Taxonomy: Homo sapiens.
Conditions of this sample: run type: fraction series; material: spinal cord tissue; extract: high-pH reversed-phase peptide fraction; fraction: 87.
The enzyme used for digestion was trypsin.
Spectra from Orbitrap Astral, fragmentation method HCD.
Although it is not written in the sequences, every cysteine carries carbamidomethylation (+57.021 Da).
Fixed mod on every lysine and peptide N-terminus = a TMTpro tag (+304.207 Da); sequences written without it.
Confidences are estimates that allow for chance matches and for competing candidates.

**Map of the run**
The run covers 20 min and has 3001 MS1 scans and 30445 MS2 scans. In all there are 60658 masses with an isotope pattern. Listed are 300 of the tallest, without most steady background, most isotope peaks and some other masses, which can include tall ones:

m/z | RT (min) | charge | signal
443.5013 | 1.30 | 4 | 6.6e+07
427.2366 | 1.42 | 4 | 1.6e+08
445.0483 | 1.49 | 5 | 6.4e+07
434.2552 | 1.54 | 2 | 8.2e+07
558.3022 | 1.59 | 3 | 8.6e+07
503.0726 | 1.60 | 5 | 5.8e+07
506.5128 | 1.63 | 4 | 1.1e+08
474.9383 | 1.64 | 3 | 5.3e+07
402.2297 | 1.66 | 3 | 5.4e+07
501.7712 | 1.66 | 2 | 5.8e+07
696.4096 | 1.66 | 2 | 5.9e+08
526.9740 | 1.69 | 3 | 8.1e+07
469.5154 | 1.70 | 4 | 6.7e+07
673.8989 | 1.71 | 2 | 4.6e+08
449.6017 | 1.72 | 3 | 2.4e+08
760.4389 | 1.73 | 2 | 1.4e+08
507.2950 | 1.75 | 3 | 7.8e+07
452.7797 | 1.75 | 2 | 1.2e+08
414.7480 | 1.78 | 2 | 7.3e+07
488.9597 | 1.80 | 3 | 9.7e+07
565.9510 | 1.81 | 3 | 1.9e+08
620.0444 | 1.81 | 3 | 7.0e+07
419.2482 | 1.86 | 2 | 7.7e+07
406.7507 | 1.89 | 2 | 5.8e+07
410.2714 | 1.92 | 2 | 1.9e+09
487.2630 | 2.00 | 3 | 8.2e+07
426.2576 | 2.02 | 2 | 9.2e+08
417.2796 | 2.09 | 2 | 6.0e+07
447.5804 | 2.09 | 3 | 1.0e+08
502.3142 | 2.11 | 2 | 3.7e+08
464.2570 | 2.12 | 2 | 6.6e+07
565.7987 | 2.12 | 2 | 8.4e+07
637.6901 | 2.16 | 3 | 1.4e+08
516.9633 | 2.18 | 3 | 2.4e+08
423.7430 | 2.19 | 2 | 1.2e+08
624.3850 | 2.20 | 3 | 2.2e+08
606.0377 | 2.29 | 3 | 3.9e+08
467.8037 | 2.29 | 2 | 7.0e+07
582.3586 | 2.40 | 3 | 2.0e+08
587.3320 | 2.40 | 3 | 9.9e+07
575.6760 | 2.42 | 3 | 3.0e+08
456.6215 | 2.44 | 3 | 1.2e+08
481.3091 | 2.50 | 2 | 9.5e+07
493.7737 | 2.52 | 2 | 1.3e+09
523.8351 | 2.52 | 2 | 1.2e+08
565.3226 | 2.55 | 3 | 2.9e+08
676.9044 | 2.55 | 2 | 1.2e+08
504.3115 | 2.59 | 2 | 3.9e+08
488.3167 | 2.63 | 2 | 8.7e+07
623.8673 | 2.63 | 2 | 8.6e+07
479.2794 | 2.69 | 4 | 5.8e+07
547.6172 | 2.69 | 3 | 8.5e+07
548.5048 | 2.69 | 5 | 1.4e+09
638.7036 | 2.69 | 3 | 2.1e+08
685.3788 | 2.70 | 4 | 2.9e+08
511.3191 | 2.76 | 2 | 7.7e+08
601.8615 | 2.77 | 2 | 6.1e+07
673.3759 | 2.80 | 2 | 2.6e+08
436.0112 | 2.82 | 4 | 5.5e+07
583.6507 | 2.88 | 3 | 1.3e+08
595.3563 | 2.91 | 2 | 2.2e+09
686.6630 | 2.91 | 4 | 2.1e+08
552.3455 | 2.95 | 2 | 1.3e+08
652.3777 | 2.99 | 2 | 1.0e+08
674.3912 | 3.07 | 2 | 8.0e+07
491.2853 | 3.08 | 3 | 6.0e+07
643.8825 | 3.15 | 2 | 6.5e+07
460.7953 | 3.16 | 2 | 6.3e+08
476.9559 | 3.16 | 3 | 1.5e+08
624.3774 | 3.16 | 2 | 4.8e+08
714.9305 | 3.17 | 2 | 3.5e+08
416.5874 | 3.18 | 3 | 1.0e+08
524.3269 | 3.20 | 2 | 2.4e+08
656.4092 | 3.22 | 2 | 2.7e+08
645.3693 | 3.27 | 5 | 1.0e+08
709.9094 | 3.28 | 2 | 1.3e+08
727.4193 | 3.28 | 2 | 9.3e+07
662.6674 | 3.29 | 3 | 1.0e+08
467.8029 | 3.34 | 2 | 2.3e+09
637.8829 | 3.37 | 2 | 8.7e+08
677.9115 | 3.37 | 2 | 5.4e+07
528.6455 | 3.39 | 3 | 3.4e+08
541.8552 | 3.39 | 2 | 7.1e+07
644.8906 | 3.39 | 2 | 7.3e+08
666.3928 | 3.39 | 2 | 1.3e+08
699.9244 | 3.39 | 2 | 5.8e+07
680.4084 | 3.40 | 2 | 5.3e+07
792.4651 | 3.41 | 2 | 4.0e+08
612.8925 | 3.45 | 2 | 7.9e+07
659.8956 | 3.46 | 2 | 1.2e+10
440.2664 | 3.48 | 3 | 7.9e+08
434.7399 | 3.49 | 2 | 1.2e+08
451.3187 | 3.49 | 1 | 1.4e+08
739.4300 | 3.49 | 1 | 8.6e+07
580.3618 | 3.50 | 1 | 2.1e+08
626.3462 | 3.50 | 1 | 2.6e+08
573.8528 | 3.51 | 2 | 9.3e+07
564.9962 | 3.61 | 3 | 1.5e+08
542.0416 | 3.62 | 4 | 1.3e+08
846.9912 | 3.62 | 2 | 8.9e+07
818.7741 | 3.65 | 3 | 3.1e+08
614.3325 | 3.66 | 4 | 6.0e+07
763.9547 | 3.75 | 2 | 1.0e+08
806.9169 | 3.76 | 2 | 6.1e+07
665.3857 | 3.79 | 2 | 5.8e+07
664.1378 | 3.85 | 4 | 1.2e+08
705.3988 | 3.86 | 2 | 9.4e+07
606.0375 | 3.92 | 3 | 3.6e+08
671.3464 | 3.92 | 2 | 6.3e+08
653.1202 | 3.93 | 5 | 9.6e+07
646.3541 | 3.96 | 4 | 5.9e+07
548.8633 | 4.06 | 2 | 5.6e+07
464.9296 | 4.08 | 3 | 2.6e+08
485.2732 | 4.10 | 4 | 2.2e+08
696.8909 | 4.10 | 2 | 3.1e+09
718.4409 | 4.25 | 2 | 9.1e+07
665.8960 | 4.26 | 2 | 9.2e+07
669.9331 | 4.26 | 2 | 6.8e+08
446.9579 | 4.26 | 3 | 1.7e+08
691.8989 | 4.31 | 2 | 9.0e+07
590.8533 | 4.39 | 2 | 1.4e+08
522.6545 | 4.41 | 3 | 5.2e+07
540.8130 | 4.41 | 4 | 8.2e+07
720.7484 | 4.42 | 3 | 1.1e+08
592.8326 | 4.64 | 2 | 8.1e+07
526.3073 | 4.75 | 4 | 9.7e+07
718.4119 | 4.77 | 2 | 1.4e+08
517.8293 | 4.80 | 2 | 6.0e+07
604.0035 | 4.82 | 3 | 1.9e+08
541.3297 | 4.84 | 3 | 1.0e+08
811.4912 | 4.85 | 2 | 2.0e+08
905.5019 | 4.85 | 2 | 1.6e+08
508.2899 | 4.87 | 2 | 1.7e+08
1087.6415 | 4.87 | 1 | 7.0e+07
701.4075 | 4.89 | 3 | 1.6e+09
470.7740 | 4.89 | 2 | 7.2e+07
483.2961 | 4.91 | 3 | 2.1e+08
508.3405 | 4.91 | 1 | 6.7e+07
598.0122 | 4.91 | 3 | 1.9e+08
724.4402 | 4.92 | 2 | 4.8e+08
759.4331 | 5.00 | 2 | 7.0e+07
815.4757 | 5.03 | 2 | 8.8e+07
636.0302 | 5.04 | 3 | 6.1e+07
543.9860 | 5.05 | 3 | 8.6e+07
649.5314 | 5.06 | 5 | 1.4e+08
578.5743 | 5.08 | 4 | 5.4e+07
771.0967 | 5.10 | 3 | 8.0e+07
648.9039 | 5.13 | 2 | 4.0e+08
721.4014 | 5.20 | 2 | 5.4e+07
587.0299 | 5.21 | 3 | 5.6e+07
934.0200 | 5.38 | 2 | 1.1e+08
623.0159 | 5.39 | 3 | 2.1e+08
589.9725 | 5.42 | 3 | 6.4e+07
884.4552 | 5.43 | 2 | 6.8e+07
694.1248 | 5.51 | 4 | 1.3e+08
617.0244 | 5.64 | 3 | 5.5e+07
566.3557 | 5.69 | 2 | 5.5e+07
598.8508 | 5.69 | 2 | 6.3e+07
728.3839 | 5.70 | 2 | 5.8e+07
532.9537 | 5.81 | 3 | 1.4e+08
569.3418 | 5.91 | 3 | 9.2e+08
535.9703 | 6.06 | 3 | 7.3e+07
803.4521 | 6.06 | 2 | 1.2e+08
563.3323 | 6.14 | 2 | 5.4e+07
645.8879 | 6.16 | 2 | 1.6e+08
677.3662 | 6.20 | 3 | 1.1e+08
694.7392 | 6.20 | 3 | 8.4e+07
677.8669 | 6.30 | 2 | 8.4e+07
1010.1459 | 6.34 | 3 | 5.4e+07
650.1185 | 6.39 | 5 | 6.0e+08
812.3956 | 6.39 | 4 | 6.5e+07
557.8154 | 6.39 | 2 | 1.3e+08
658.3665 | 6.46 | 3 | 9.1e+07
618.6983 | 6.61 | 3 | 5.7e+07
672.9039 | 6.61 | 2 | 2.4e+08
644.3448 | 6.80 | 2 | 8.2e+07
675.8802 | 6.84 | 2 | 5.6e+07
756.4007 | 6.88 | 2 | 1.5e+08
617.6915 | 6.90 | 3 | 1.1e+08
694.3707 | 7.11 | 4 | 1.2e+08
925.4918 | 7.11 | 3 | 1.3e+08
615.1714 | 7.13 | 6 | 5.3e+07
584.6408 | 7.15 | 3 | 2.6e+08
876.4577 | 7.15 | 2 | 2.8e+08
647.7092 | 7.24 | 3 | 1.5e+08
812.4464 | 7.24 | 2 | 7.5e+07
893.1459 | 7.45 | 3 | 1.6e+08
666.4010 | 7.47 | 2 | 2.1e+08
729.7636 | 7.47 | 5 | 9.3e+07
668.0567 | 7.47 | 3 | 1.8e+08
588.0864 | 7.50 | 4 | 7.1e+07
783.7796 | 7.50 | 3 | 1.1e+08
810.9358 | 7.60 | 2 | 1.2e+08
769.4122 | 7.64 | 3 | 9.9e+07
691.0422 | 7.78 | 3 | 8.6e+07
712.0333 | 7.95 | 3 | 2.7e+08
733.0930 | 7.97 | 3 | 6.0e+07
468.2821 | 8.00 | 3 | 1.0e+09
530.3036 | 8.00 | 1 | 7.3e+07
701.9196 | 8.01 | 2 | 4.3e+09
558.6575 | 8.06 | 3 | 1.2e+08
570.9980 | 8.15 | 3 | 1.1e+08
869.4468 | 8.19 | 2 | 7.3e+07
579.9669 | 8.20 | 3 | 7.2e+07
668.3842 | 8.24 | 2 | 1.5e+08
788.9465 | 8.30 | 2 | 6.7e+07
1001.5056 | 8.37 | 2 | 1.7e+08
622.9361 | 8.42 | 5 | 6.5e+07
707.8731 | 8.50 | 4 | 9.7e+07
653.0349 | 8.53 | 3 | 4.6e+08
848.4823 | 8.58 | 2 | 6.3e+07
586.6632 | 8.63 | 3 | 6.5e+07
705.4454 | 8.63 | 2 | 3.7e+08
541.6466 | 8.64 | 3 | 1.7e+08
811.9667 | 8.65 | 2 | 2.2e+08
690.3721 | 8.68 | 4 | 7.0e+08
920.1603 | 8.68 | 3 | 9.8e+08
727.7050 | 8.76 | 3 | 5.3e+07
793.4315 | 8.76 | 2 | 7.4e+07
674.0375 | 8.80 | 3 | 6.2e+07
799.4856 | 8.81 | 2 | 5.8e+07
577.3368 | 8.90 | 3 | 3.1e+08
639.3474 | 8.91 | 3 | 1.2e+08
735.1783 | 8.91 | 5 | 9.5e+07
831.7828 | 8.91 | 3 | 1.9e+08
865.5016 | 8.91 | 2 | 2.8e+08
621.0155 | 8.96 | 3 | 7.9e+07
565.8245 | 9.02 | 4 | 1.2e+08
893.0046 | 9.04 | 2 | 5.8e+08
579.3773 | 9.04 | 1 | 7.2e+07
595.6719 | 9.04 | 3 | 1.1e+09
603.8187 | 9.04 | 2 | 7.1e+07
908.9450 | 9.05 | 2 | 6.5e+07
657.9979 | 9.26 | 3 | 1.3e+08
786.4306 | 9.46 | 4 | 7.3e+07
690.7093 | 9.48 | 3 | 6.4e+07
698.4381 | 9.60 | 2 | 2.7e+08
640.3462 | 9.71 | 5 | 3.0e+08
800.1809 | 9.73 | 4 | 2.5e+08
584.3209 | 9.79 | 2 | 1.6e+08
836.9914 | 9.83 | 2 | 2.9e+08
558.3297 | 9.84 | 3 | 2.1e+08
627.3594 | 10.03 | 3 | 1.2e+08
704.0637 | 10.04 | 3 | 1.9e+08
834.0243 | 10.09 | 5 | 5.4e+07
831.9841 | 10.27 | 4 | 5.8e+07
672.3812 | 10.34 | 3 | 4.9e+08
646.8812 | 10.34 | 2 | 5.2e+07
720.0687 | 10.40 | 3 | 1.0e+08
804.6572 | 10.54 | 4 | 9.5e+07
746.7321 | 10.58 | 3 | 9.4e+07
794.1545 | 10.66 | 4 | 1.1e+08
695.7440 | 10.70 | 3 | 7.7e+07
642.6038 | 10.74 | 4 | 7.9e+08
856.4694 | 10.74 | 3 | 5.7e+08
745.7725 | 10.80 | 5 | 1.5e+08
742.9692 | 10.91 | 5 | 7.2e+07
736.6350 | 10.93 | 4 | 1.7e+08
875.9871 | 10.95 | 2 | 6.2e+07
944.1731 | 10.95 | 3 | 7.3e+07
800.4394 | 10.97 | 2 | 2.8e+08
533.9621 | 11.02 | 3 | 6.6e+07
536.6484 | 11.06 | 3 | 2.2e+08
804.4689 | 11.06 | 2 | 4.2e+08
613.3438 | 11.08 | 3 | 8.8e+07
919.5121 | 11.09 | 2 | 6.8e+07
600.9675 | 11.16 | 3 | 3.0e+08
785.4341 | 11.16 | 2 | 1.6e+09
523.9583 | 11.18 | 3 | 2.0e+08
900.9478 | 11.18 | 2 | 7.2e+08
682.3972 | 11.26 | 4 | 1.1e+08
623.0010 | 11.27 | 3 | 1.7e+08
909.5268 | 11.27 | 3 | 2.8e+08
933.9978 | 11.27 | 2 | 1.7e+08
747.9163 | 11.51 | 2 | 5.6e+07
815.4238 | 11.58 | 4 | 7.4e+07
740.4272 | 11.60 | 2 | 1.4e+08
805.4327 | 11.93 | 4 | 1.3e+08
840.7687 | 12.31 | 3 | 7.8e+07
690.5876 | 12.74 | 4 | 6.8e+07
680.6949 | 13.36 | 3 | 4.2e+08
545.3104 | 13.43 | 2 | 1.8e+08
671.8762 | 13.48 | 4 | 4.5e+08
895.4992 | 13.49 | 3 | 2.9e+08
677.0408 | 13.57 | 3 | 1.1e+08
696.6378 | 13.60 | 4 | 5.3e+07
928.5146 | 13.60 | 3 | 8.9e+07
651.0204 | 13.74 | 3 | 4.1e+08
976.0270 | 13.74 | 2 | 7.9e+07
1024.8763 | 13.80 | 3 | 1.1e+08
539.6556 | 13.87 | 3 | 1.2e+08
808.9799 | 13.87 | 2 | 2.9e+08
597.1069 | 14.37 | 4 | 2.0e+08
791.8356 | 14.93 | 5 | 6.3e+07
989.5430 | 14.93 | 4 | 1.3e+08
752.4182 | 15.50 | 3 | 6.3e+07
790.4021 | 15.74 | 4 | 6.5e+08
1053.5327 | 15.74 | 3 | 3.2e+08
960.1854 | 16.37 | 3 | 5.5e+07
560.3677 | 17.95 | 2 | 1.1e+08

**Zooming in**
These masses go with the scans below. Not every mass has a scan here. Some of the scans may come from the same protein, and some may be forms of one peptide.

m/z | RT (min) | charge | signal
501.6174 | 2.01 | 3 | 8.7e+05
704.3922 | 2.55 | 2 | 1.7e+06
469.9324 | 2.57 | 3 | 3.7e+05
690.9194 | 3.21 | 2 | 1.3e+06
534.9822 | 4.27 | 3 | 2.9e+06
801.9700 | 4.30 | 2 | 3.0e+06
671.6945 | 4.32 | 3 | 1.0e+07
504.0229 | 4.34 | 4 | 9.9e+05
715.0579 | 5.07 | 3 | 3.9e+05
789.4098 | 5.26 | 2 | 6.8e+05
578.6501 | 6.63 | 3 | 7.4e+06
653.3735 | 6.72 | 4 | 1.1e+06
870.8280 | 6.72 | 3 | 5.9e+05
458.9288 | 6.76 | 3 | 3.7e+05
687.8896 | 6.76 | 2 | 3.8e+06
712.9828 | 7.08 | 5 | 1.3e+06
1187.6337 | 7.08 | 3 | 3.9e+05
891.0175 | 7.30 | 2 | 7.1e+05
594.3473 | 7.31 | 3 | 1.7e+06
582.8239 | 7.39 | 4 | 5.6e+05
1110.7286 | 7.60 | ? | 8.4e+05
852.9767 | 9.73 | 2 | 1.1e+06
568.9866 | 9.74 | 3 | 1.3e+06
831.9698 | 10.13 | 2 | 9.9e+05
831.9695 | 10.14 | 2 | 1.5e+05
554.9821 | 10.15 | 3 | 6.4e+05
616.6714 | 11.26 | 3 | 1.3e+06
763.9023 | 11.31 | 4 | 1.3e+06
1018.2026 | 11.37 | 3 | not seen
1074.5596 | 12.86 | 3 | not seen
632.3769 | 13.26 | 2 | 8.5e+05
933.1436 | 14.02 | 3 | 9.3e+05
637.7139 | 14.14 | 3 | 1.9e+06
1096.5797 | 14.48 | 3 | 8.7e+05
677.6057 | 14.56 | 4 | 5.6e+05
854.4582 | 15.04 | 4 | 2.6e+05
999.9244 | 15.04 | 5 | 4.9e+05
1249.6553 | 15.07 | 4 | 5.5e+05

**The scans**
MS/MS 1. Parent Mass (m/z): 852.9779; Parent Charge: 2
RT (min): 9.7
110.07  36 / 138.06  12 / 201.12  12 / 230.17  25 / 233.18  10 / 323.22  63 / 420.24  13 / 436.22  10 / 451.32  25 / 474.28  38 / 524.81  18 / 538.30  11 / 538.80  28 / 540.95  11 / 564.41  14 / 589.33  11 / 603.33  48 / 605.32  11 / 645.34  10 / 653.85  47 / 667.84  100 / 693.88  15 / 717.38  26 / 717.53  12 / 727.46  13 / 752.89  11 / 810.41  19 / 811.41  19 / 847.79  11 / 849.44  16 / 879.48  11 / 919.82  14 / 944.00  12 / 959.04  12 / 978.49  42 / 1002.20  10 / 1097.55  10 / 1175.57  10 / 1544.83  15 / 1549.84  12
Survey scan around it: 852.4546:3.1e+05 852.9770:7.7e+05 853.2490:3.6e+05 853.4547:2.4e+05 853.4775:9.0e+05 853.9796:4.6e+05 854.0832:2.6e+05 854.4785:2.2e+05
Best candidate: DNAMLEYLK (confidence 0.99)
Peak labels:
- b1, 420.24
- y1, 451.32
- y2, 564.41
- b3, 605.32
- y3, 727.46
- b5, 849.44
- b6, 978.49

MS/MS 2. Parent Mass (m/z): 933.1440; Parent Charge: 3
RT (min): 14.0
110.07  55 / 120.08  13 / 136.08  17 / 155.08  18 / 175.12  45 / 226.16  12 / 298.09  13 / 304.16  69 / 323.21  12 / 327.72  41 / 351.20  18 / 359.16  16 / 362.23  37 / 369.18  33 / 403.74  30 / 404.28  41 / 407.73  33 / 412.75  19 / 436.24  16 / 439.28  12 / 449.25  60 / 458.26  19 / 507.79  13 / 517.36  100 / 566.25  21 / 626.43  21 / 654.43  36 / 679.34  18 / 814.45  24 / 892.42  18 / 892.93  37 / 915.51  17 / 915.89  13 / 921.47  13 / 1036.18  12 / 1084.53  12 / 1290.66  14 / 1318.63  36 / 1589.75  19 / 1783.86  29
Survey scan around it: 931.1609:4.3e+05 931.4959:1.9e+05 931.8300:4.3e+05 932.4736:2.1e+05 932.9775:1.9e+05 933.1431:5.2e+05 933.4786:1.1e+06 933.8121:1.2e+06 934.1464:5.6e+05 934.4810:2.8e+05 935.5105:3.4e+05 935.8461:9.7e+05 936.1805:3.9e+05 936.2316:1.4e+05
Best candidate: VIHCTVPPGVDSFYLEIFDER (confidence 0.99)
Peak labels:
- immonium H, 110.07
- immonium F, 120.08
- immonium Y, 136.08
- internal-PG, 155.08
- y1, 175.12
- internal-HC, 298.09
- y2, 304.16
- b3(2+), 327.72
- internal-VPPG, 351.20
- internal-GVDS, 359.16
- internal-PGVD, 369.18
- b1, 404.28
- b4(2+), 407.73
- b5-H2O(2+), 449.25
- b5(2+), 458.26
- b6(2+), 507.79
- b2, 517.36
- y4, 566.25
- a3, 626.43
- b3, 654.43
- y5, 679.34
- b4, 814.45
- y15(2+), 892.42
- y15(2+) isotope, 892.93
- b5, 915.51
- y7, 921.47
- y8, 1084.53
- y10, 1318.63
- y13, 1589.75
- y15, 1783.86

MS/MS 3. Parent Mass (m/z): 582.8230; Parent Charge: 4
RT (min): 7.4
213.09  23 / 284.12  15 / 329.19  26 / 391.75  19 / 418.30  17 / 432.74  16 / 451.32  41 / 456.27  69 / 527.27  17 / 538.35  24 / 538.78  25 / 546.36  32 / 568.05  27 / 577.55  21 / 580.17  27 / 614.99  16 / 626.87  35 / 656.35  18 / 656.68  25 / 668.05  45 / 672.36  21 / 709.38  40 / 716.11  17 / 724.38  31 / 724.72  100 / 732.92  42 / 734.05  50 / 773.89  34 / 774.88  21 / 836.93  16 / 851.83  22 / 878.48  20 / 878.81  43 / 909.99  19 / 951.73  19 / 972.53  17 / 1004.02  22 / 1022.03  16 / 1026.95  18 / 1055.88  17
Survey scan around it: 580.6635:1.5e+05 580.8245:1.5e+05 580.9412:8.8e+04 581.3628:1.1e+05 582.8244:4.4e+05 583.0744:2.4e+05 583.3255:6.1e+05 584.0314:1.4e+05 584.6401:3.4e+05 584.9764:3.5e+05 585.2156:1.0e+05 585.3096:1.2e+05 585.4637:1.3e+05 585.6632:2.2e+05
Best candidate: GMTNRPDLIDEALLRPGR (confidence 0.80) or another sequence or form (confidence 0.20)
Peak labels:
- y3, 329.19
- y7(2+), 391.75
- b5(2+), 432.74
- y8(2+), 456.27
- b7(2+), 538.78
- y11(2+), 626.87
- y17(3+), 656.35
- y17(3+) isotope, 656.68
- b10(2+), 709.38
- y13(2+), 732.92
- b11(2+), 773.89
- y16-NH3(2+), 909.99

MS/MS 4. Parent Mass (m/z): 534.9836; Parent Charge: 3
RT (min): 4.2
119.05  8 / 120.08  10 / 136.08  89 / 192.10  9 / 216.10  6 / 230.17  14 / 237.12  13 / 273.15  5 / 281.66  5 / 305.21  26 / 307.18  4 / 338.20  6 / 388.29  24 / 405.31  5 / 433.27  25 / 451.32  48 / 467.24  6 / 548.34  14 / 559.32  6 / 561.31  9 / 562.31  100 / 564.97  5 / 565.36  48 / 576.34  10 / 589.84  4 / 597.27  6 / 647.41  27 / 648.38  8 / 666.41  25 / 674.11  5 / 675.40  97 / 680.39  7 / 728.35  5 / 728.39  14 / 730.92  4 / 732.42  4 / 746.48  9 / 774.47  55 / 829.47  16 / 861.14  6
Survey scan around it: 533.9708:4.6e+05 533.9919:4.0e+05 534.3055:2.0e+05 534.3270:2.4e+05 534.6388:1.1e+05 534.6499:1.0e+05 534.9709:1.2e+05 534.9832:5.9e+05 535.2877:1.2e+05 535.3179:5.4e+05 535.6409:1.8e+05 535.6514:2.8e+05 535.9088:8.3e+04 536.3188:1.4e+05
Best candidate: QELVYTNK (confidence 0.99)
Peak labels:
- immonium Y, 136.08
- internal-TN, 216.10
- tag ion, 305.21
- b1, 433.27
- y1, 451.32
- y2-NH3, 548.34
- b2, 562.31
- y2, 565.36
- a3, 647.41
- y3, 666.41
- b3, 675.40
- b4, 774.47
- y4, 829.47

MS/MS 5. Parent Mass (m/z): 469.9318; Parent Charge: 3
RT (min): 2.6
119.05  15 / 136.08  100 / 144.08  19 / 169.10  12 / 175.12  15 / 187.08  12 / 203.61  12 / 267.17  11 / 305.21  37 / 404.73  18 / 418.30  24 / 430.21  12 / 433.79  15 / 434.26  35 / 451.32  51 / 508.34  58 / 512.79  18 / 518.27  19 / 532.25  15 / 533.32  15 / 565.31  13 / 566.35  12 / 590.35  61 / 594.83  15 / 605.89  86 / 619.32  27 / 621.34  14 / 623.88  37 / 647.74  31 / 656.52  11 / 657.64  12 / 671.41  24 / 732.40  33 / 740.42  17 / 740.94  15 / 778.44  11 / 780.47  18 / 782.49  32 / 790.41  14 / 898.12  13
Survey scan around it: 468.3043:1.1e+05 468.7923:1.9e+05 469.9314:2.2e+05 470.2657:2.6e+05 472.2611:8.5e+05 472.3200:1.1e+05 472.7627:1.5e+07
Best candidate: EVGM[+15.9949]YGK (confidence 0.99)
Peak labels:
- immonium Y, 136.08
- tag ion, 305.21
- b1, 434.26
- y1, 451.32
- y2, 508.34
- b2, 533.32
- b3, 590.35
- y3, 671.41

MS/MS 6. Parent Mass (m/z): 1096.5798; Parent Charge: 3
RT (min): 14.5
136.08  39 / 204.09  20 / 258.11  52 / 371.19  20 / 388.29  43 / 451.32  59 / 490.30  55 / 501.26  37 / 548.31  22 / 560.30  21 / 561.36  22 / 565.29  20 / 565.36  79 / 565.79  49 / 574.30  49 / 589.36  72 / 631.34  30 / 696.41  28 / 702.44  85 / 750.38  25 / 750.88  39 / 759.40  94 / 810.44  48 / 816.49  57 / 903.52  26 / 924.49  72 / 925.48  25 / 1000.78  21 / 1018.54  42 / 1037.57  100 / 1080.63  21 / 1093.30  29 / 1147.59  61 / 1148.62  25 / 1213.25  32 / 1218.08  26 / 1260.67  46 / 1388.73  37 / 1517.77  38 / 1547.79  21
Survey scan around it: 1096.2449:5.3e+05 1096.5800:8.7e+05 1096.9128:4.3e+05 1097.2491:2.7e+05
Best candidate: GQVLNSDELQELYEGLRLN[+0.9840]NMNK at M+1 (confidence 0.75) or GQVLNSDELQELYEGLRLNNMNK at M+2 (confidence 0.10)
Peak labels for the first candidate:
- immonium Y, 136.08
- internal-QE, 258.11
- internal-ELQ, 371.19
- y1, 451.32
- b2, 490.30
- a3, 561.36
- y2, 565.36
- b3, 589.36
- y3, 696.41
- b4, 702.44
- y4, 810.44
- b5, 816.49
- b6, 903.52
- y5, 925.48
- b7, 1018.54
- b8, 1147.59
- b9, 1260.67
- b10, 1388.73
- b11, 1517.77

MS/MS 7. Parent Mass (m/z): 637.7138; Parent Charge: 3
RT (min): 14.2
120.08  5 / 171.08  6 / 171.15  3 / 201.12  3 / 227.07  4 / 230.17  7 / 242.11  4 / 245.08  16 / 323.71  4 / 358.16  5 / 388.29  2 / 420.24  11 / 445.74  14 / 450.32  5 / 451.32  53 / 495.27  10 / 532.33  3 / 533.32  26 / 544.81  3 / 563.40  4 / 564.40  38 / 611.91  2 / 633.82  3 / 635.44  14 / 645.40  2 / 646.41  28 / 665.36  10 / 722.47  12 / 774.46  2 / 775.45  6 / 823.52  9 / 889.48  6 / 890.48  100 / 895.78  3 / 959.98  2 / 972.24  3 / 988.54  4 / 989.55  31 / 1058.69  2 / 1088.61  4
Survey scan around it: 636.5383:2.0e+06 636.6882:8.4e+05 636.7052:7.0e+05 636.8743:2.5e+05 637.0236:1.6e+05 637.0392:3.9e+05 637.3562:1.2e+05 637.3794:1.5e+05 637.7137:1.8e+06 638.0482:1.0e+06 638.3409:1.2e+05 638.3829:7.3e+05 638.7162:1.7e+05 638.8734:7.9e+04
Best candidate: DILEDVVTSAIK (confidence 0.99)
Peak labels:
- internal-VT, 201.12
- internal-ED-H2O, 227.07
- internal-ED, 245.08
- internal-LED, 358.16
- b1, 420.24
- y1, 451.32
- b2, 533.32
- y2, 564.40
- y3, 635.44
- b3, 646.41
- y4, 722.47
- b4, 775.45
- y5, 823.52
- b5, 890.48
- b6, 989.55
- b7, 1088.61

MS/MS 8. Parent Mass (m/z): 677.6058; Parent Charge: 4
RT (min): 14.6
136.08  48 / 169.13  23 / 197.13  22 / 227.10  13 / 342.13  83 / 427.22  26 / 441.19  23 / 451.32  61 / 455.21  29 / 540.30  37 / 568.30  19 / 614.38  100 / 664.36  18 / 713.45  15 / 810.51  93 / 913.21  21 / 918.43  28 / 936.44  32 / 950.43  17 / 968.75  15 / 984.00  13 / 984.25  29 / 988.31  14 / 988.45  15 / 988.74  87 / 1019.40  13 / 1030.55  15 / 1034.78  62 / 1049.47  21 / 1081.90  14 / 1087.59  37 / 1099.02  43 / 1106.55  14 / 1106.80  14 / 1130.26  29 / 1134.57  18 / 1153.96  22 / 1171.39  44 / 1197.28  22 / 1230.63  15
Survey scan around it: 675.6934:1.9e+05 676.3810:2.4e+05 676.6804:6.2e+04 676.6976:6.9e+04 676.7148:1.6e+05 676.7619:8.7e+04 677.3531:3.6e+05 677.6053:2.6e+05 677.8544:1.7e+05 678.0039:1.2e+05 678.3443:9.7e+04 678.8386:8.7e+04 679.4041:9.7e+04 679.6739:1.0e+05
Best candidate: WDGEGSMYVPEDLLPVYK at M+1 (confidence 0.90)
Peak labels:
- immonium Y, 136.08
- internal-PED, 342.13
- internal-VPED, 441.19
- y1, 451.32
- internal-PEDL, 455.21
- internal-PEDLL, 568.30
- y2, 614.38
- y3, 713.45
- y4, 810.51
- b6-H2O, 918.43
- b6, 936.44
- b7-H2O, 1049.47

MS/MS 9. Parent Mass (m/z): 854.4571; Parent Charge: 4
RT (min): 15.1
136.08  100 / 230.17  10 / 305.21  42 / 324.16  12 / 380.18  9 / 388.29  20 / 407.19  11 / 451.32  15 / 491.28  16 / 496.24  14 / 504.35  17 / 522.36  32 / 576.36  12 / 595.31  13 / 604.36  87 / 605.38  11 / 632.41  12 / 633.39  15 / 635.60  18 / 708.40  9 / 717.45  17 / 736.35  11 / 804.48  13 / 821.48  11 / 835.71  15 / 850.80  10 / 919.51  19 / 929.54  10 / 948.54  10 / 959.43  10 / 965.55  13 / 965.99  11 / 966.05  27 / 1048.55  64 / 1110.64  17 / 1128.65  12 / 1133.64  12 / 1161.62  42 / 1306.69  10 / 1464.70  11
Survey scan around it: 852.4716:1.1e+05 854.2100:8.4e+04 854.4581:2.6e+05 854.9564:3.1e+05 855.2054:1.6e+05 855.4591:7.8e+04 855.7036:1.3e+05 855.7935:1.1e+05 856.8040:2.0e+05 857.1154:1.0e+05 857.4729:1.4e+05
Best candidate: unassigned

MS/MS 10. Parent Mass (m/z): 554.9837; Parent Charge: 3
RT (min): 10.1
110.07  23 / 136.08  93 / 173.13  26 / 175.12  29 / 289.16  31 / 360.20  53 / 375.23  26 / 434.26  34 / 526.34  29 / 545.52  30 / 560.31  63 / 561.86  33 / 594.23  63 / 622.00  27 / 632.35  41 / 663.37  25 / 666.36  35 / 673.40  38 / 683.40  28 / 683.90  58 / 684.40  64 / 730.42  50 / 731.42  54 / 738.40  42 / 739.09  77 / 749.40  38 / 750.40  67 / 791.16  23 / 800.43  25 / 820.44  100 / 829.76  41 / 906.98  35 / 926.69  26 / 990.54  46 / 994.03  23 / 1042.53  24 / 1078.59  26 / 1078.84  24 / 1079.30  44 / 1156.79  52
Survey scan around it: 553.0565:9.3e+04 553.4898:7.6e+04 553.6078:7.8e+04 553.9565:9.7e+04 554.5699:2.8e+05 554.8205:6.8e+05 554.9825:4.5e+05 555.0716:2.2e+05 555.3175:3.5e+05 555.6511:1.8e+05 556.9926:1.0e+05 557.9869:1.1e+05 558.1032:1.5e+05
Best candidate: ELSDALGISIAGGR (confidence 0.99)
Peak labels:
- y1, 175.12
- y3, 289.16
- y4, 360.20
- b1, 434.26
- y6, 560.31
- y7, 673.40
- y8, 730.42
- b4, 749.40
- b5, 820.44
- b7, 990.54

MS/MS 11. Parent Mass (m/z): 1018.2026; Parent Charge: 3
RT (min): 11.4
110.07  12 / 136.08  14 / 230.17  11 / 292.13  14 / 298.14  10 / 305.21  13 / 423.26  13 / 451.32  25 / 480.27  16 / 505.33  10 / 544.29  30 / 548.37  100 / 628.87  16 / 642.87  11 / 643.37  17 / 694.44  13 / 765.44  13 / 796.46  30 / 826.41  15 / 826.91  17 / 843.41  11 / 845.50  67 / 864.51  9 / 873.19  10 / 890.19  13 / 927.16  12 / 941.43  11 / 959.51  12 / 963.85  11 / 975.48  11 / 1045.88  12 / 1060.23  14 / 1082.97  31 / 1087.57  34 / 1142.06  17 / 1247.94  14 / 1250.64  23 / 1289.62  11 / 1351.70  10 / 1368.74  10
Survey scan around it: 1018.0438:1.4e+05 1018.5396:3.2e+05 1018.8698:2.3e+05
Best candidate: TVYQYQYTNWSVEQLPAEPK (confidence 0.90)
Peak labels:
- immonium Y, 136.08
- internal-YQ, 292.13
- internal-PAE, 298.14
- tag ion, 305.21
- y5(2+), 423.26
- y1, 451.32
- b2, 505.33
- y2, 548.37
- b4, 796.46
- y5, 845.50
- b5, 959.51
- b6, 1087.57
- b7, 1250.64

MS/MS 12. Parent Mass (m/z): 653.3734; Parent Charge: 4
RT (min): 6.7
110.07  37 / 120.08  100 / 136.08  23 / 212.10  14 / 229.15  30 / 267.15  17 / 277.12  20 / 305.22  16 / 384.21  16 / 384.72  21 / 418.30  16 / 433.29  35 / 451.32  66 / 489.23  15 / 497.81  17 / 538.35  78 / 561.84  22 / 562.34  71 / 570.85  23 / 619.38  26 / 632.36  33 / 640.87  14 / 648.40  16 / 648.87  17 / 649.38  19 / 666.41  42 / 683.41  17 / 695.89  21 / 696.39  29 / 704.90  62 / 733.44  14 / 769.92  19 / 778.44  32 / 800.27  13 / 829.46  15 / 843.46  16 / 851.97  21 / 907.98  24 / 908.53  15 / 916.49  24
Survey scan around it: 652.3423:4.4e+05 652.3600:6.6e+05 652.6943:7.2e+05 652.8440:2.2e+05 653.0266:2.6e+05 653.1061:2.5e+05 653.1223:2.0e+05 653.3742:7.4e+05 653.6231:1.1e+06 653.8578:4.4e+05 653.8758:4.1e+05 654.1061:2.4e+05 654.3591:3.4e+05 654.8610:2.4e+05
Best candidate: QKEER[+0.9840]QFFEIQSK (confidence 0.90)
Peak labels:
- immonium F, 120.08
- internal-FE, 277.12
- b2(2+), 433.29
- y1, 451.32
- b3(2+), 497.81
- y2, 538.35
- b4(2+), 562.34
- b5-NH3(2+), 632.36
- b5(2+), 640.87
- y3-H2O, 648.40
- prec-H2O(4+), 648.87
- y3-NH3, 649.38
- y3, 666.41
- b6-NH3(2+), 696.39
- b6(2+), 704.90
- b7-NH3(2+), 769.92
- b7(2+), 778.44
- b8-NH3(2+), 843.46
- b8(2+), 851.97
- b9-NH3(2+), 907.98
- y5, 908.53
- b9(2+), 916.49

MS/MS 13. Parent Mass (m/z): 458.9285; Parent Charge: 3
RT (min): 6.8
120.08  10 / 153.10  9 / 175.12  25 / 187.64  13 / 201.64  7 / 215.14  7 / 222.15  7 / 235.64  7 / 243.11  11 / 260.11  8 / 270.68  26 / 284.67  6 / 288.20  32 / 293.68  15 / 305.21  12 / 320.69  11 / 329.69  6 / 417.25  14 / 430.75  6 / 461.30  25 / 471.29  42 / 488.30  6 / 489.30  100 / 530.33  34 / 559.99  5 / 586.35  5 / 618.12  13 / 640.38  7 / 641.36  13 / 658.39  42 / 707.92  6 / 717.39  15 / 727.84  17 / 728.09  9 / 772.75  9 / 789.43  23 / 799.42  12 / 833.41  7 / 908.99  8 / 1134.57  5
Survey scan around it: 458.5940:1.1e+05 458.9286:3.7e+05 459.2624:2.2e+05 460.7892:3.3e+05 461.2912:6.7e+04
Best candidate: PSPMQLELR (confidence 0.99)
Peak labels:
- y1, 175.12
- internal-MQ, 260.11
- y2, 288.20
- tag ion, 305.21
- y5-H2O(2+), 320.69
- y5(2+), 329.69
- y3, 417.25
- a2, 461.30
- b2-H2O, 471.29
- b2, 489.30
- y4, 530.33
- b3, 586.35
- y5-H2O, 640.38
- y5-NH3, 641.36
- y5, 658.39
- b4, 717.39
- y6, 789.43

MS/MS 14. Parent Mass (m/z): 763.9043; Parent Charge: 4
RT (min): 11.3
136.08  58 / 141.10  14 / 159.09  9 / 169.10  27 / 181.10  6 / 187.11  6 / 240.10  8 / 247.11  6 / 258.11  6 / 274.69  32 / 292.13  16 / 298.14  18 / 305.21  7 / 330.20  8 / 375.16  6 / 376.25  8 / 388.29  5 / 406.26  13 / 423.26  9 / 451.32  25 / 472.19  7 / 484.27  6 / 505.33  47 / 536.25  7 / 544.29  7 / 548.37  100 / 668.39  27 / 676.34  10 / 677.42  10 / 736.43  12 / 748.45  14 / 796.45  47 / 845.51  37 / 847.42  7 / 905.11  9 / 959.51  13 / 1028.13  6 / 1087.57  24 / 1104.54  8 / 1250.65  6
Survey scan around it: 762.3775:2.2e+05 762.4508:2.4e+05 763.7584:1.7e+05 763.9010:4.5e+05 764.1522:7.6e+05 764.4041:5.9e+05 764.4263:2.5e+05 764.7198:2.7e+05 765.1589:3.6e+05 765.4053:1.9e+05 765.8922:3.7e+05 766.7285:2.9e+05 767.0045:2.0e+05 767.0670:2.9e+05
The same neutral mass as scan 11, in a different charge state and at about the same time. Shared peaks include that scan's b4, b5, b6, b7, y1, y2, y5 and y5(2+).
Best candidate: TVYQYQYTNWSVEQLPAEPK (confidence 0.99)
Peak labels:
- immonium Y, 136.08
- internal-PA-CO, 141.10
- immonium W, 159.09
- internal-PA, 169.10
- internal-SV, 187.11
- internal-EQ-H2O, 240.10
- internal-EQ, 258.11
- y2(2+), 274.69
- internal-YQ, 292.13
- internal-PAE, 298.14
- tag ion, 305.21
- y3-H2O(2+), 330.20
- b1, 406.26
- y5(2+), 423.26
- y1, 451.32
- b2, 505.33
- y2, 548.37
- b3, 668.39
- y3, 677.42
- y4, 748.45
- b4, 796.45
- y5, 845.51
- b5, 959.51
- b6, 1087.57
- b7, 1250.65

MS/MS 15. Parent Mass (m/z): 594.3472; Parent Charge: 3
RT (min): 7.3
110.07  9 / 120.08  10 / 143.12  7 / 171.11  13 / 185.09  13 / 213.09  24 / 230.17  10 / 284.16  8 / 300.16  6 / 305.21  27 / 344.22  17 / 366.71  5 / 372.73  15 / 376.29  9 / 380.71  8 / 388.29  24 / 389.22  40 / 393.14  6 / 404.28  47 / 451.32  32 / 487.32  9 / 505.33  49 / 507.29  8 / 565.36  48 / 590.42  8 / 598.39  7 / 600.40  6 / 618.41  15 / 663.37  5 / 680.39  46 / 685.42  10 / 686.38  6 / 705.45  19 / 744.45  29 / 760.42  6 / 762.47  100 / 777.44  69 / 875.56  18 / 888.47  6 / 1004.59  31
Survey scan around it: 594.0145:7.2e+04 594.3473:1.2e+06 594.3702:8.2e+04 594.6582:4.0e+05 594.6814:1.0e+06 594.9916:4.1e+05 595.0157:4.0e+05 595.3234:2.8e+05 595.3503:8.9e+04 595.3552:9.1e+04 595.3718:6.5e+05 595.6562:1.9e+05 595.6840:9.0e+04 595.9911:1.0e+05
Best candidate: VTISGLEPDNK (confidence 0.99)
Peak labels:
- internal-GL-CO, 143.12
- internal-GL, 171.11
- internal-PD-CO, 185.09
- internal-PD, 213.09
- internal-GLE, 300.16
- tag ion, 305.21
- a1, 376.29
- y4-NH3(2+), 380.71
- y4(2+), 389.22
- b1, 404.28
- y1, 451.32
- b2-H2O, 487.32
- b2, 505.33
- y2, 565.36
- a3, 590.42
- b3-H2O, 600.40
- b3, 618.41
- y3-NH3, 663.37
- y3, 680.39
- b4, 705.45
- b5-H2O, 744.45
- y4-NH3, 760.42
- b5, 762.47
- y4, 777.44
- b6, 875.56
- y5-H2O, 888.47
- b7, 1004.59

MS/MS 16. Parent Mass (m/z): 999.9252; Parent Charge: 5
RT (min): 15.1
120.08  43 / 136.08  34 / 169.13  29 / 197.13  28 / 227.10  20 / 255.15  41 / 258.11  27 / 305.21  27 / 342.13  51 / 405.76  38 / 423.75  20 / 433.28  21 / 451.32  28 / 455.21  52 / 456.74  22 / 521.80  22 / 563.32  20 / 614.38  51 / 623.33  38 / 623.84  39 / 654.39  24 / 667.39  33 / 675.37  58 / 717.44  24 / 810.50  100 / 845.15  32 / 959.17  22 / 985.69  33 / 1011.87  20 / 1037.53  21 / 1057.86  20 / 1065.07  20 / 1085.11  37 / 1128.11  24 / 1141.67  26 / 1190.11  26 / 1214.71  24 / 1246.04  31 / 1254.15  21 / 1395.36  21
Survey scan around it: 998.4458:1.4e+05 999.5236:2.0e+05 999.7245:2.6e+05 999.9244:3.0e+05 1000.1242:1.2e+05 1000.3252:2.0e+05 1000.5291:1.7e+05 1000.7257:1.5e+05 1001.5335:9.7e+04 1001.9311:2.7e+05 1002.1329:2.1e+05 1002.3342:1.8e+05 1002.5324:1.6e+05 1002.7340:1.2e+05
Best candidate: QQN[+0.9840]PRLVYVCDPVLGDKWDGEGSMYVPEDLLPVYK at M+2 (confidence 0.40) or QQ[+0.9840]NPRLVYVCDPVLGDKWDGEGSMYVPEDLLPVYK at M+2 (confidence 0.10) or another sequence or form (confidence 0.50)
Peak labels for the first candidate:
- immonium Y, 136.08
- tag ion, 305.21
- internal-PED, 342.13
- y4(2+), 405.76
- b1, 433.28
- y1, 451.32
- internal-PEDL, 455.21
- b5-NH3(2+), 456.74
- b6(2+), 521.80
- y2, 614.38
- y4, 810.50
- b7, 1141.67
- b31(3+), 1395.36

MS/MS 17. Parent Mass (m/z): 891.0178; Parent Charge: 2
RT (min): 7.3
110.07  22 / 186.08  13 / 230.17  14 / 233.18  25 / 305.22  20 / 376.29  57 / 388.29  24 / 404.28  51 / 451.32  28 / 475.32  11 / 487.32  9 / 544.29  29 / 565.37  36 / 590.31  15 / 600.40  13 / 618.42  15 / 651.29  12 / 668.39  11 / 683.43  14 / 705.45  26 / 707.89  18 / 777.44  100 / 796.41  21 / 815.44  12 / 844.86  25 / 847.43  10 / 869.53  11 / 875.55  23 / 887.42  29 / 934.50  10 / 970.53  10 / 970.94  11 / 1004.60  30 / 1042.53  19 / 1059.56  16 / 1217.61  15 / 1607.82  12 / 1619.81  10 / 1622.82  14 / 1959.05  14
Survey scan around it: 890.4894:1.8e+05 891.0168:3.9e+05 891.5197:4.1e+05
The same neutral mass as scan 15, at another charge and at about the same time. Shared peaks include that scan's b1, b3, b4, b6, b7, y1, y2 and y4.
Best candidate: VTISGLEPDNK (confidence 0.99)
Peak labels:
- tag ion, 305.22
- a1, 376.29
- b1, 404.28
- y1, 451.32
- b2-H2O, 487.32
- y2, 565.37
- b3-H2O, 600.40
- b3, 618.42
- b4, 705.45
- y4, 777.44
- b6, 875.55
- b7, 1004.60
- y7-NH3, 1059.56

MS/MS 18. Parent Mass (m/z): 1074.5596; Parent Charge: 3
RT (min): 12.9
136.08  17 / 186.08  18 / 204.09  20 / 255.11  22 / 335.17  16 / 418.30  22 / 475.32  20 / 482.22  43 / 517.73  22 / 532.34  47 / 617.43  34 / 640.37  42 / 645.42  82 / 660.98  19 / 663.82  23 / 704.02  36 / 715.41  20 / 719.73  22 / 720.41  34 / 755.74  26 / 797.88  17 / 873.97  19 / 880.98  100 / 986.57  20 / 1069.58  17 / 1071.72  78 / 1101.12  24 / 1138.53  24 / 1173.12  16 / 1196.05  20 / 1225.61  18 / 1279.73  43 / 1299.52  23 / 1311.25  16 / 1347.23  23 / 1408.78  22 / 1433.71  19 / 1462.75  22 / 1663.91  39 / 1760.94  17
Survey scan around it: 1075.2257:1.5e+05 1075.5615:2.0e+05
Best candidate: INLPPSTGCGCPPGTEPPVLASEVQALR (confidence 0.90)
Peak labels:
- b1, 418.30
- internal-PPGTE, 482.22
- b2, 532.34
- a3, 617.43
- y12(2+), 640.37
- b3, 645.42
- y6, 715.41
- y17(2+), 880.98
- y9, 986.57
- y12, 1279.73
- y13, 1408.78
- y16, 1663.91
- y17, 1760.94

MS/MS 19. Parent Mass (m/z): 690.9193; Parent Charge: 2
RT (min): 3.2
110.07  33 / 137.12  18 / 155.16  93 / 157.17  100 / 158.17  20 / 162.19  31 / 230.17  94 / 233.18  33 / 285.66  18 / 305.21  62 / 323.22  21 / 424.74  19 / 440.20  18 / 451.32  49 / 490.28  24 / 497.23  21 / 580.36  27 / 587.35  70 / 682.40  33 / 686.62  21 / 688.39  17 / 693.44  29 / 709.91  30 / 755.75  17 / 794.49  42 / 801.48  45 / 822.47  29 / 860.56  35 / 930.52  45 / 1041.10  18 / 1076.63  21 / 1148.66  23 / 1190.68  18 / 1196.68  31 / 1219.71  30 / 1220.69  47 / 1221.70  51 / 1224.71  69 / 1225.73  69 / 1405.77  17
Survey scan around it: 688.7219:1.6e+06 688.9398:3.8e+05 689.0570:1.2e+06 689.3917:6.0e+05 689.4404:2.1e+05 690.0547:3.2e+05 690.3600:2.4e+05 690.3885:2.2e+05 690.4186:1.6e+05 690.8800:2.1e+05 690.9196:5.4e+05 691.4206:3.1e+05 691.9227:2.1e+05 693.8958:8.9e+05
Best candidate: PNATLEK (confidence 0.98)
Peak labels:
- tag ion, 305.21
- y1, 451.32
- y6(2+), 490.28
- y2, 580.36
- b3, 587.35
- prec-NH3(2+), 682.40
- b4, 688.39
- y3, 693.44
- y4, 794.49
- b5, 801.48
- b6, 930.52

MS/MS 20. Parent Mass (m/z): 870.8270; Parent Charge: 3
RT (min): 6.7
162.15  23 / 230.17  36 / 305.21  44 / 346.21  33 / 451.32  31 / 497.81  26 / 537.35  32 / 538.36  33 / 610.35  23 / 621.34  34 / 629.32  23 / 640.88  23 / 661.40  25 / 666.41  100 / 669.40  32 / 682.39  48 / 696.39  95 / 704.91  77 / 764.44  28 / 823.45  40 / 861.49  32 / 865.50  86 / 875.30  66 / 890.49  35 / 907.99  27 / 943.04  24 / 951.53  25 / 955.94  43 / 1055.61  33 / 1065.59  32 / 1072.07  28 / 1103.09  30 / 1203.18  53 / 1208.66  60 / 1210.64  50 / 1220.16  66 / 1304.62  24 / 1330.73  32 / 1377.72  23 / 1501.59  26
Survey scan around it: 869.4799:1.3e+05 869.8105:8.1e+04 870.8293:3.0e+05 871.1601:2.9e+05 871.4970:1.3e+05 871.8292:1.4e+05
Best candidate: QKEER[+0.9840]QFFEIQSK (confidence 0.45) or Q[+0.9840]KEERQFFEIQSK (confidence 0.25) or QKEERQ[+0.9840]FFEIQSK (confidence 0.10) or another sequence or form (confidence 0.20)
Peak labels for the first candidate:
- tag ion, 305.21
- y1, 451.32
- b3(2+), 497.81
- y2, 538.36
- b5(2+), 640.88
- y3, 666.41
- b6-NH3(2+), 696.39
- b6(2+), 704.91
- b9-NH3(2+), 907.99
- y6, 1055.61
- b12-NH3(2+), 1072.07
- y8, 1330.73

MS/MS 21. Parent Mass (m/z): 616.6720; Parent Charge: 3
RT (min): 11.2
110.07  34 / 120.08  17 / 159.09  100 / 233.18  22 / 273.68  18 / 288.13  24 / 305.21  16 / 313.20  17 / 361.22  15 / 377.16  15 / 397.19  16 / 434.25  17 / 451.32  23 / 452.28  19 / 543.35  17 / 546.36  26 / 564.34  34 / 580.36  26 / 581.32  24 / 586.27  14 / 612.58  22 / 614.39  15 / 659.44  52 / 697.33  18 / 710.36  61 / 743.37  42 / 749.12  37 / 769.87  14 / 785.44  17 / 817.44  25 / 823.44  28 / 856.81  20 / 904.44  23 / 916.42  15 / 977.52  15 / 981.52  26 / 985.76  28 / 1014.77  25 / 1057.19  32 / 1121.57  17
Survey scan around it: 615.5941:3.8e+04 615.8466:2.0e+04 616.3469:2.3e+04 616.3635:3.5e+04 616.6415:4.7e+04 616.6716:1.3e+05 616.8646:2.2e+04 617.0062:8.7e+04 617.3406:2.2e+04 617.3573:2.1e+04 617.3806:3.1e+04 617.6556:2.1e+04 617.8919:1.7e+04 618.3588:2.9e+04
Best candidate: FEELSAWTEK (confidence 0.99)
Peak labels:
- immonium F, 120.08
- immonium W, 159.09
- tag ion, 305.21
- y4(2+), 434.25
- y1, 451.32
- b1, 452.28
- y2, 580.36
- b2, 581.32
- b3, 710.36
- b4, 823.44
- b6, 981.52

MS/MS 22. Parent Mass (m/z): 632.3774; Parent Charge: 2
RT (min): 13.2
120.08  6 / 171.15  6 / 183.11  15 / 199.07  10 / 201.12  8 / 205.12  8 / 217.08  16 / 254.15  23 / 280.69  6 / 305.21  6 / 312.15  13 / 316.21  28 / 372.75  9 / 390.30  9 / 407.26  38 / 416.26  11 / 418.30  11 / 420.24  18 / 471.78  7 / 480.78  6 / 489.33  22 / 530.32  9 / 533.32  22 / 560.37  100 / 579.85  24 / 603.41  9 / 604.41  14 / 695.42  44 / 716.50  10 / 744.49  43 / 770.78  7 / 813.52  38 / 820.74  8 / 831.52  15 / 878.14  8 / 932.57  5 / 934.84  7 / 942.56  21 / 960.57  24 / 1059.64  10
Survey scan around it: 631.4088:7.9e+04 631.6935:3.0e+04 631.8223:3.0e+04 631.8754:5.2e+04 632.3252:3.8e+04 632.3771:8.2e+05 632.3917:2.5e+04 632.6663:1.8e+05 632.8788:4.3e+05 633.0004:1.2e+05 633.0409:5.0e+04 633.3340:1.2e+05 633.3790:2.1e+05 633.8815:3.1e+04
Best candidate: LAAAISEVVS (confidence 0.99)
Peak labels:
- internal-IS-H2O, 183.11
- internal-SE-H2O, 199.07
- internal-IS, 201.12
- y2, 205.12
- internal-SE, 217.08
- tag ion, 305.21
- a1, 390.30
- b1, 418.30
- b2, 489.33
- b3, 560.37
- a5, 716.50
- b5, 744.49
- b6-H2O, 813.52
- b6, 831.52
- a7, 932.57
- b7-H2O, 942.56
- b7, 960.57
- b8, 1059.64

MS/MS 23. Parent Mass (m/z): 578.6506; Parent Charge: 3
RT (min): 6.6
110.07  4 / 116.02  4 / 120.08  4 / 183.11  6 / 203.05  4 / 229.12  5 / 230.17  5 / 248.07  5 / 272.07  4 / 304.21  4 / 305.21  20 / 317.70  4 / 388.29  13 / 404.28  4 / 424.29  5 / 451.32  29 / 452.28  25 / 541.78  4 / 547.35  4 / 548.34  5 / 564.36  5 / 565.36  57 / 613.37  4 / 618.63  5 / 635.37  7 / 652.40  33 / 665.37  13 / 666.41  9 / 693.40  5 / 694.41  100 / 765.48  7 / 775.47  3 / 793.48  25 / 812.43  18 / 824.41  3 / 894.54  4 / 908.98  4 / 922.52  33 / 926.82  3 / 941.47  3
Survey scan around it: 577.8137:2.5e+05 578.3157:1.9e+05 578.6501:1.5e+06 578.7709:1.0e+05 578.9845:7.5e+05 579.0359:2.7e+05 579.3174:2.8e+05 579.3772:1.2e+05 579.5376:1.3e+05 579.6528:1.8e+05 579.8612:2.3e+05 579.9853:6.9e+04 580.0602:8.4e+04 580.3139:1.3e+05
Best candidate: VTFDAEAMNK (confidence 0.90)
Peak labels:
- immonium F, 120.08
- tag ion, 305.21
- b1, 404.28
- y1, 451.32
- y7(2+), 541.78
- y2-NH3, 548.34
- y2, 565.36
- b3, 652.40

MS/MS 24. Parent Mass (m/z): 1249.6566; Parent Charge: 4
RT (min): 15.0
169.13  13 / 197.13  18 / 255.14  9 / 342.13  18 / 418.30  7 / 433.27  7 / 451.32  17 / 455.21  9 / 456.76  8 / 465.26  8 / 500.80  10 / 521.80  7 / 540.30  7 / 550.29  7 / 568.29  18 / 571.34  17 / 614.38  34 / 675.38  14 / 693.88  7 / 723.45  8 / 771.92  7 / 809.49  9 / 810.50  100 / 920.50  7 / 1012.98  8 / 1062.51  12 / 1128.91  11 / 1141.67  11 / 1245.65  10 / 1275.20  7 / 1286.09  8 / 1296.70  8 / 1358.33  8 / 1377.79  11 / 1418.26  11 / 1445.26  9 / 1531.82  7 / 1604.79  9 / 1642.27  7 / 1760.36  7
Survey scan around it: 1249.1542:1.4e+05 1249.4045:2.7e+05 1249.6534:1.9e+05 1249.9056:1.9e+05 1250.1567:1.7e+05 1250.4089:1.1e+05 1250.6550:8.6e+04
Best candidate: QQN[+0.9840]PRLVYVCDPVLGDKWDGEGSMYVPEDLLPVYK at M+2 (confidence 0.65) or QQ[+0.9840]NPRLVYVCDPVLGDKWDGEGSMYVPEDLLPVYK at M+2 (confidence 0.25)
Peak labels for the first candidate:
- internal-PV-CO, 169.13
- internal-PV, 197.13
- internal-PED, 342.13
- b1, 433.27
- y1, 451.32
- internal-PEDL, 455.21
- b5(2+), 465.26
- b6(2+), 521.80
- internal-PEDLL, 568.29
- b7(2+), 571.34
- y2, 614.38
- b9-NH3(2+), 693.88
- y4, 810.50
- y13-H2O(2+), 920.50
- b17(2+), 1296.70
- y9, 1377.79

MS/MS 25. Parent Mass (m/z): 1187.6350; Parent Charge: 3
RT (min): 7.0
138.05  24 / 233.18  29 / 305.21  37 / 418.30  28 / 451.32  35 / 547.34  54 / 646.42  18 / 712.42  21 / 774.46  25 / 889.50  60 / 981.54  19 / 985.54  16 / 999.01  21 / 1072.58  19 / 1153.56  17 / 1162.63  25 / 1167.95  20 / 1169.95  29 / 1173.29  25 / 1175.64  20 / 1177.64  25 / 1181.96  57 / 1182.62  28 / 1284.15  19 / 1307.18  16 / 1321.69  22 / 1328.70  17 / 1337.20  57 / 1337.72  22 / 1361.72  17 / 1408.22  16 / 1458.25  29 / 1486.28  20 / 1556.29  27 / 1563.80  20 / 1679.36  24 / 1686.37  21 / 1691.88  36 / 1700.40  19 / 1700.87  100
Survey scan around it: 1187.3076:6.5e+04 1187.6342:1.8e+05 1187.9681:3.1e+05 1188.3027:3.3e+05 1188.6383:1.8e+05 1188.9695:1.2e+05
Best candidate: IEVQDTSGGTTALRPSASTQALSSSVSSSK (confidence 0.90)
Peak labels:
- tag ion, 305.21
- b1, 418.30
- y1, 451.32
- b2, 547.34
- b3, 646.42
- y4, 712.42
- b4, 774.46
- b5, 889.50
- y7, 985.54
- y8, 1072.58
- prec-NH3(3+), 1181.96
- y27(2+), 1458.25
- y29-NH3(2+), 1563.80

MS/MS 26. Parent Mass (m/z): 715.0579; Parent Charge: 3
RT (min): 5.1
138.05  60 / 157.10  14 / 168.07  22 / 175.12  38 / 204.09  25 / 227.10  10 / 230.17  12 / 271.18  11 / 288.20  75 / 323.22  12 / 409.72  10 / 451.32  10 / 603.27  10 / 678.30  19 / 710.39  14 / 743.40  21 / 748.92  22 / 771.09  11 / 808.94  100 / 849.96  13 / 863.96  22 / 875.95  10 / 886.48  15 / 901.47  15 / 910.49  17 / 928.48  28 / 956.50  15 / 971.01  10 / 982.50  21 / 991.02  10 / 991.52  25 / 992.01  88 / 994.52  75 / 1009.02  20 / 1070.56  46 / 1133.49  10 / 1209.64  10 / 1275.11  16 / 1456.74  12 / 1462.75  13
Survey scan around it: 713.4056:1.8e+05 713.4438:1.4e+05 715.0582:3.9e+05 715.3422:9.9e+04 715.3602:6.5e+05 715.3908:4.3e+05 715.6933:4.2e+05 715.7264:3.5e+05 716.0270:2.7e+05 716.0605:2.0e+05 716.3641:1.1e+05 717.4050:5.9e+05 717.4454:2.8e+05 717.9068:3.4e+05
Best candidate: AQAGEGVRPSPMQLELR (confidence 0.90)
Peak labels:
- y1, 175.12
- y2-NH3, 271.18
- y2, 288.20
- b12(2+), 743.40
- b14(2+), 863.96
- y16-NH3(2+), 875.95
- y7, 886.48
- b15(2+), 928.48
- y9, 1070.56
- y10-NH3, 1209.64

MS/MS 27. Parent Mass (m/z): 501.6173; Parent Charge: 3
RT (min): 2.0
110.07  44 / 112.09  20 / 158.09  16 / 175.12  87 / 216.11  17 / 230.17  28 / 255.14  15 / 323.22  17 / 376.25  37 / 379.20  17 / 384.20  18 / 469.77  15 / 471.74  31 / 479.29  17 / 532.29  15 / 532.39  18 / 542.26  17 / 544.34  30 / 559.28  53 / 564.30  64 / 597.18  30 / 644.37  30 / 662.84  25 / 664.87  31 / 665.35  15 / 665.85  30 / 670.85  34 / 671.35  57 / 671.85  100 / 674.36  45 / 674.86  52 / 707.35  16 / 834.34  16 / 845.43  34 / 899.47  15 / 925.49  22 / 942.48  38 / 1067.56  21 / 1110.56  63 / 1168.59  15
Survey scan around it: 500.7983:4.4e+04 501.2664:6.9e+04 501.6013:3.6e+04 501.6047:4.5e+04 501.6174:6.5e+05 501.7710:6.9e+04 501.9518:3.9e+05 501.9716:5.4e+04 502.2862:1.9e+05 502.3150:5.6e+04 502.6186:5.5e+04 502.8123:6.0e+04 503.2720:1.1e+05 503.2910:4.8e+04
Best candidate: APAPFRPASER (confidence 0.90)
Peak labels:
- immonium R-NH3, 112.09
- y1-NH3, 158.09
- y1, 175.12
- b1, 376.25
- y8-NH3(2+), 471.74
- y5-NH3, 542.26
- b3, 544.34
- y5, 559.28
- y10(2+), 564.30
- b10(2+), 664.87
- y7-NH3, 845.43
- y8-NH3, 942.48
- y10-NH3, 1110.56

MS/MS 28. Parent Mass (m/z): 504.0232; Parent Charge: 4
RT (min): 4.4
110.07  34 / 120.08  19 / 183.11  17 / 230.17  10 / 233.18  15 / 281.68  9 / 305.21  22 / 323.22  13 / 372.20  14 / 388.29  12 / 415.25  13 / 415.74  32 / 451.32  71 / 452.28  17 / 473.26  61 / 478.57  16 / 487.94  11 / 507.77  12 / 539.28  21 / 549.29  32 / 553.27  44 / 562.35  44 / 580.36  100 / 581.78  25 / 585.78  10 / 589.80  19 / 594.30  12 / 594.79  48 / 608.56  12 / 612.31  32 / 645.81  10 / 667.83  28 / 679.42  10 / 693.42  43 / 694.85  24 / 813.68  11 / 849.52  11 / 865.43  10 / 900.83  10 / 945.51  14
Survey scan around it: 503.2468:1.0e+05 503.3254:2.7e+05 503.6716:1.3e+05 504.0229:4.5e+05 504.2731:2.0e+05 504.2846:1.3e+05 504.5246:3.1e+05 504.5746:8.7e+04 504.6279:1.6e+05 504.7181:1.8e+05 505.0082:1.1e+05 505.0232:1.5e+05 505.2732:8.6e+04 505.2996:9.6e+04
Best candidate: FQLHDCTQVEK (confidence 0.99)
Peak labels:
- immonium H, 110.07
- immonium F, 120.08
- y2-H2O(2+), 281.68
- tag ion, 305.21
- b4(2+), 415.74
- y1, 451.32
- b1, 452.28
- b5(2+), 473.26
- b6(2+), 553.27
- y2-H2O, 562.35
- y2, 580.36
- b7-H2O(2+), 594.79
- b8(2+), 667.83
- y3, 679.42
- b3, 693.42
- b5, 945.51

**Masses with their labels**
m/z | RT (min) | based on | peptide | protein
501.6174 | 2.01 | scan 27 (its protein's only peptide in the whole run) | APAPFRPASER | TNKS1BP1 (rests on one peptide)
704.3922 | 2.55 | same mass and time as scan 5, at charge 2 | EVGM[+15.9949]YGK | DDB1
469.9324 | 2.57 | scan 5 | EVGM[+15.9949]YGK | DDB1
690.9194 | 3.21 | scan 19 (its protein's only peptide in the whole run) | PNATLEK | CERS4 (rests on one peptide)
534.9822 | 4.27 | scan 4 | QELVYTNK | OPTN
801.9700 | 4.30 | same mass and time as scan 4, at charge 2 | QELVYTNK | OPTN
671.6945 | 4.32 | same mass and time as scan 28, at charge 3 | FQLHDCTQVEK | PTPRC
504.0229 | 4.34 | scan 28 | FQLHDCTQVEK | PTPRC
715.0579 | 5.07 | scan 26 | AQAGEGVRPSPMQLELR | PDXK
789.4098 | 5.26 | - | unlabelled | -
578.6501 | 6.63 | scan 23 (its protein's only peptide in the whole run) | VTFDAEAMNK | SMG6 (rests on one peptide)
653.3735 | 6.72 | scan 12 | QKEER[+0.9840]QFFEIQSK | OPTN
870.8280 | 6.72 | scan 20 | QKEER[+0.9840]QFFEIQSK (only a guess) | OPTN, if the peptide is right
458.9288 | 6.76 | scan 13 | PSPMQLELR | PDXK
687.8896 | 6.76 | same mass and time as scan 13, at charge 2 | PSPMQLELR | PDXK
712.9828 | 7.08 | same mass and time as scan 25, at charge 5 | IEVQDTSGGTTALRPSASTQALSSSVSSSK | DDB1
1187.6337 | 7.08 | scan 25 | IEVQDTSGGTTALRPSASTQALSSSVSSSK | DDB1
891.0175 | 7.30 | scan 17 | VTISGLEPDNK | TNXB
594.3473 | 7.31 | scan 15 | VTISGLEPDNK | TNXB
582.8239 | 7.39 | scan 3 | GMTNRPDLIDEALLRPGR (uncertain) | NSF, if the peptide is right
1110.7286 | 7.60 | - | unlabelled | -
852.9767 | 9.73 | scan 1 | DNAMLEYLK | EZR
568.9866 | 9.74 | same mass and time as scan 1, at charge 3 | DNAMLEYLK | EZR
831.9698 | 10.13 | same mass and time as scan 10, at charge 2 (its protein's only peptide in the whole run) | ELSDALGISIAGGR | PATJ (rests on one peptide)
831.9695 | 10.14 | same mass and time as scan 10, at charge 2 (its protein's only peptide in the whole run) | ELSDALGISIAGGR | PATJ (rests on one peptide)
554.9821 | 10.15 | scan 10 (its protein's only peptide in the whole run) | ELSDALGISIAGGR | PATJ (rests on one peptide)
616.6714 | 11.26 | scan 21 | FEELSAWTEK | OPTN
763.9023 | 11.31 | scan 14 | TVYQYQYTNWSVEQLPAEPK | PTPRC
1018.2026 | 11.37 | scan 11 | TVYQYQYTNWSVEQLPAEPK | PTPRC
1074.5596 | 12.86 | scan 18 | INLPPSTGCGCPPGTEPPVLASEVQALR | TNXB
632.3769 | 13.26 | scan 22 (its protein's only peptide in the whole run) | LAAAISEVVS | CAST (rests on one peptide)
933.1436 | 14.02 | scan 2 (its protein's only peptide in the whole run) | VIHCTVPPGVDSFYLEIFDER | TOLLIP (rests on one peptide)
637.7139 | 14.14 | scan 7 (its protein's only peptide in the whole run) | DILEDVVTSAIK | ARFGEF2 (rests on one peptide)
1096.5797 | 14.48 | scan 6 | GQVLNSDELQELYEGLRLN[+0.9840]NMNK at M+1 (uncertain) | PDXK
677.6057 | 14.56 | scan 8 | WDGEGSMYVPEDLLPVYK at M+1 | PDXK
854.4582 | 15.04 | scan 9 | unlabelled | -
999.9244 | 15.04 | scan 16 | QQN[+0.9840]PRLVYVCDPVLGDKWDGEGSMYVPEDLLPVYK at M+2 (only a guess) | PDXK, if the peptide is right
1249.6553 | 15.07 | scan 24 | QQN[+0.9840]PRLVYVCDPVLGDKWDGEGSMYVPEDLLPVYK at M+2 (uncertain) | PDXK

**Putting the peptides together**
- Scans 4, 12 and 21: 3 peptides of Optineurin (OPTN, Q96CV9). These scans cover residues 69-91 and 352-359 of its 577 residues. Scan 20 may belong here too.
- Scans 5 and 25: 2 peptides of DNA damage-binding protein 1 (DDB1, Q16531). These scans cover residues 54-60 and 740-769 of its 1140 residues.
- Scans 6, 8, 13, 24 and 26: 5 peptides of Pyridoxal kinase (PDXK, O00764). These scans cover residues 54-76, 103-137 and 276-292 of its 312 residues. Scan 16 may belong here too.
- Scans 11, 14 and 28: 2 peptides of Receptor-type tyrosine-protein phosphatase C (PTPRC, P08575). These scans cover residues 306-316 and 1116-1135 of its 1306 residues.
- Scans 15, 17 and 18: 2 peptides of Tenascin-X (TNXB, P22105). These scans cover residues 77-104 and 2356-2366 of its 4244 residues.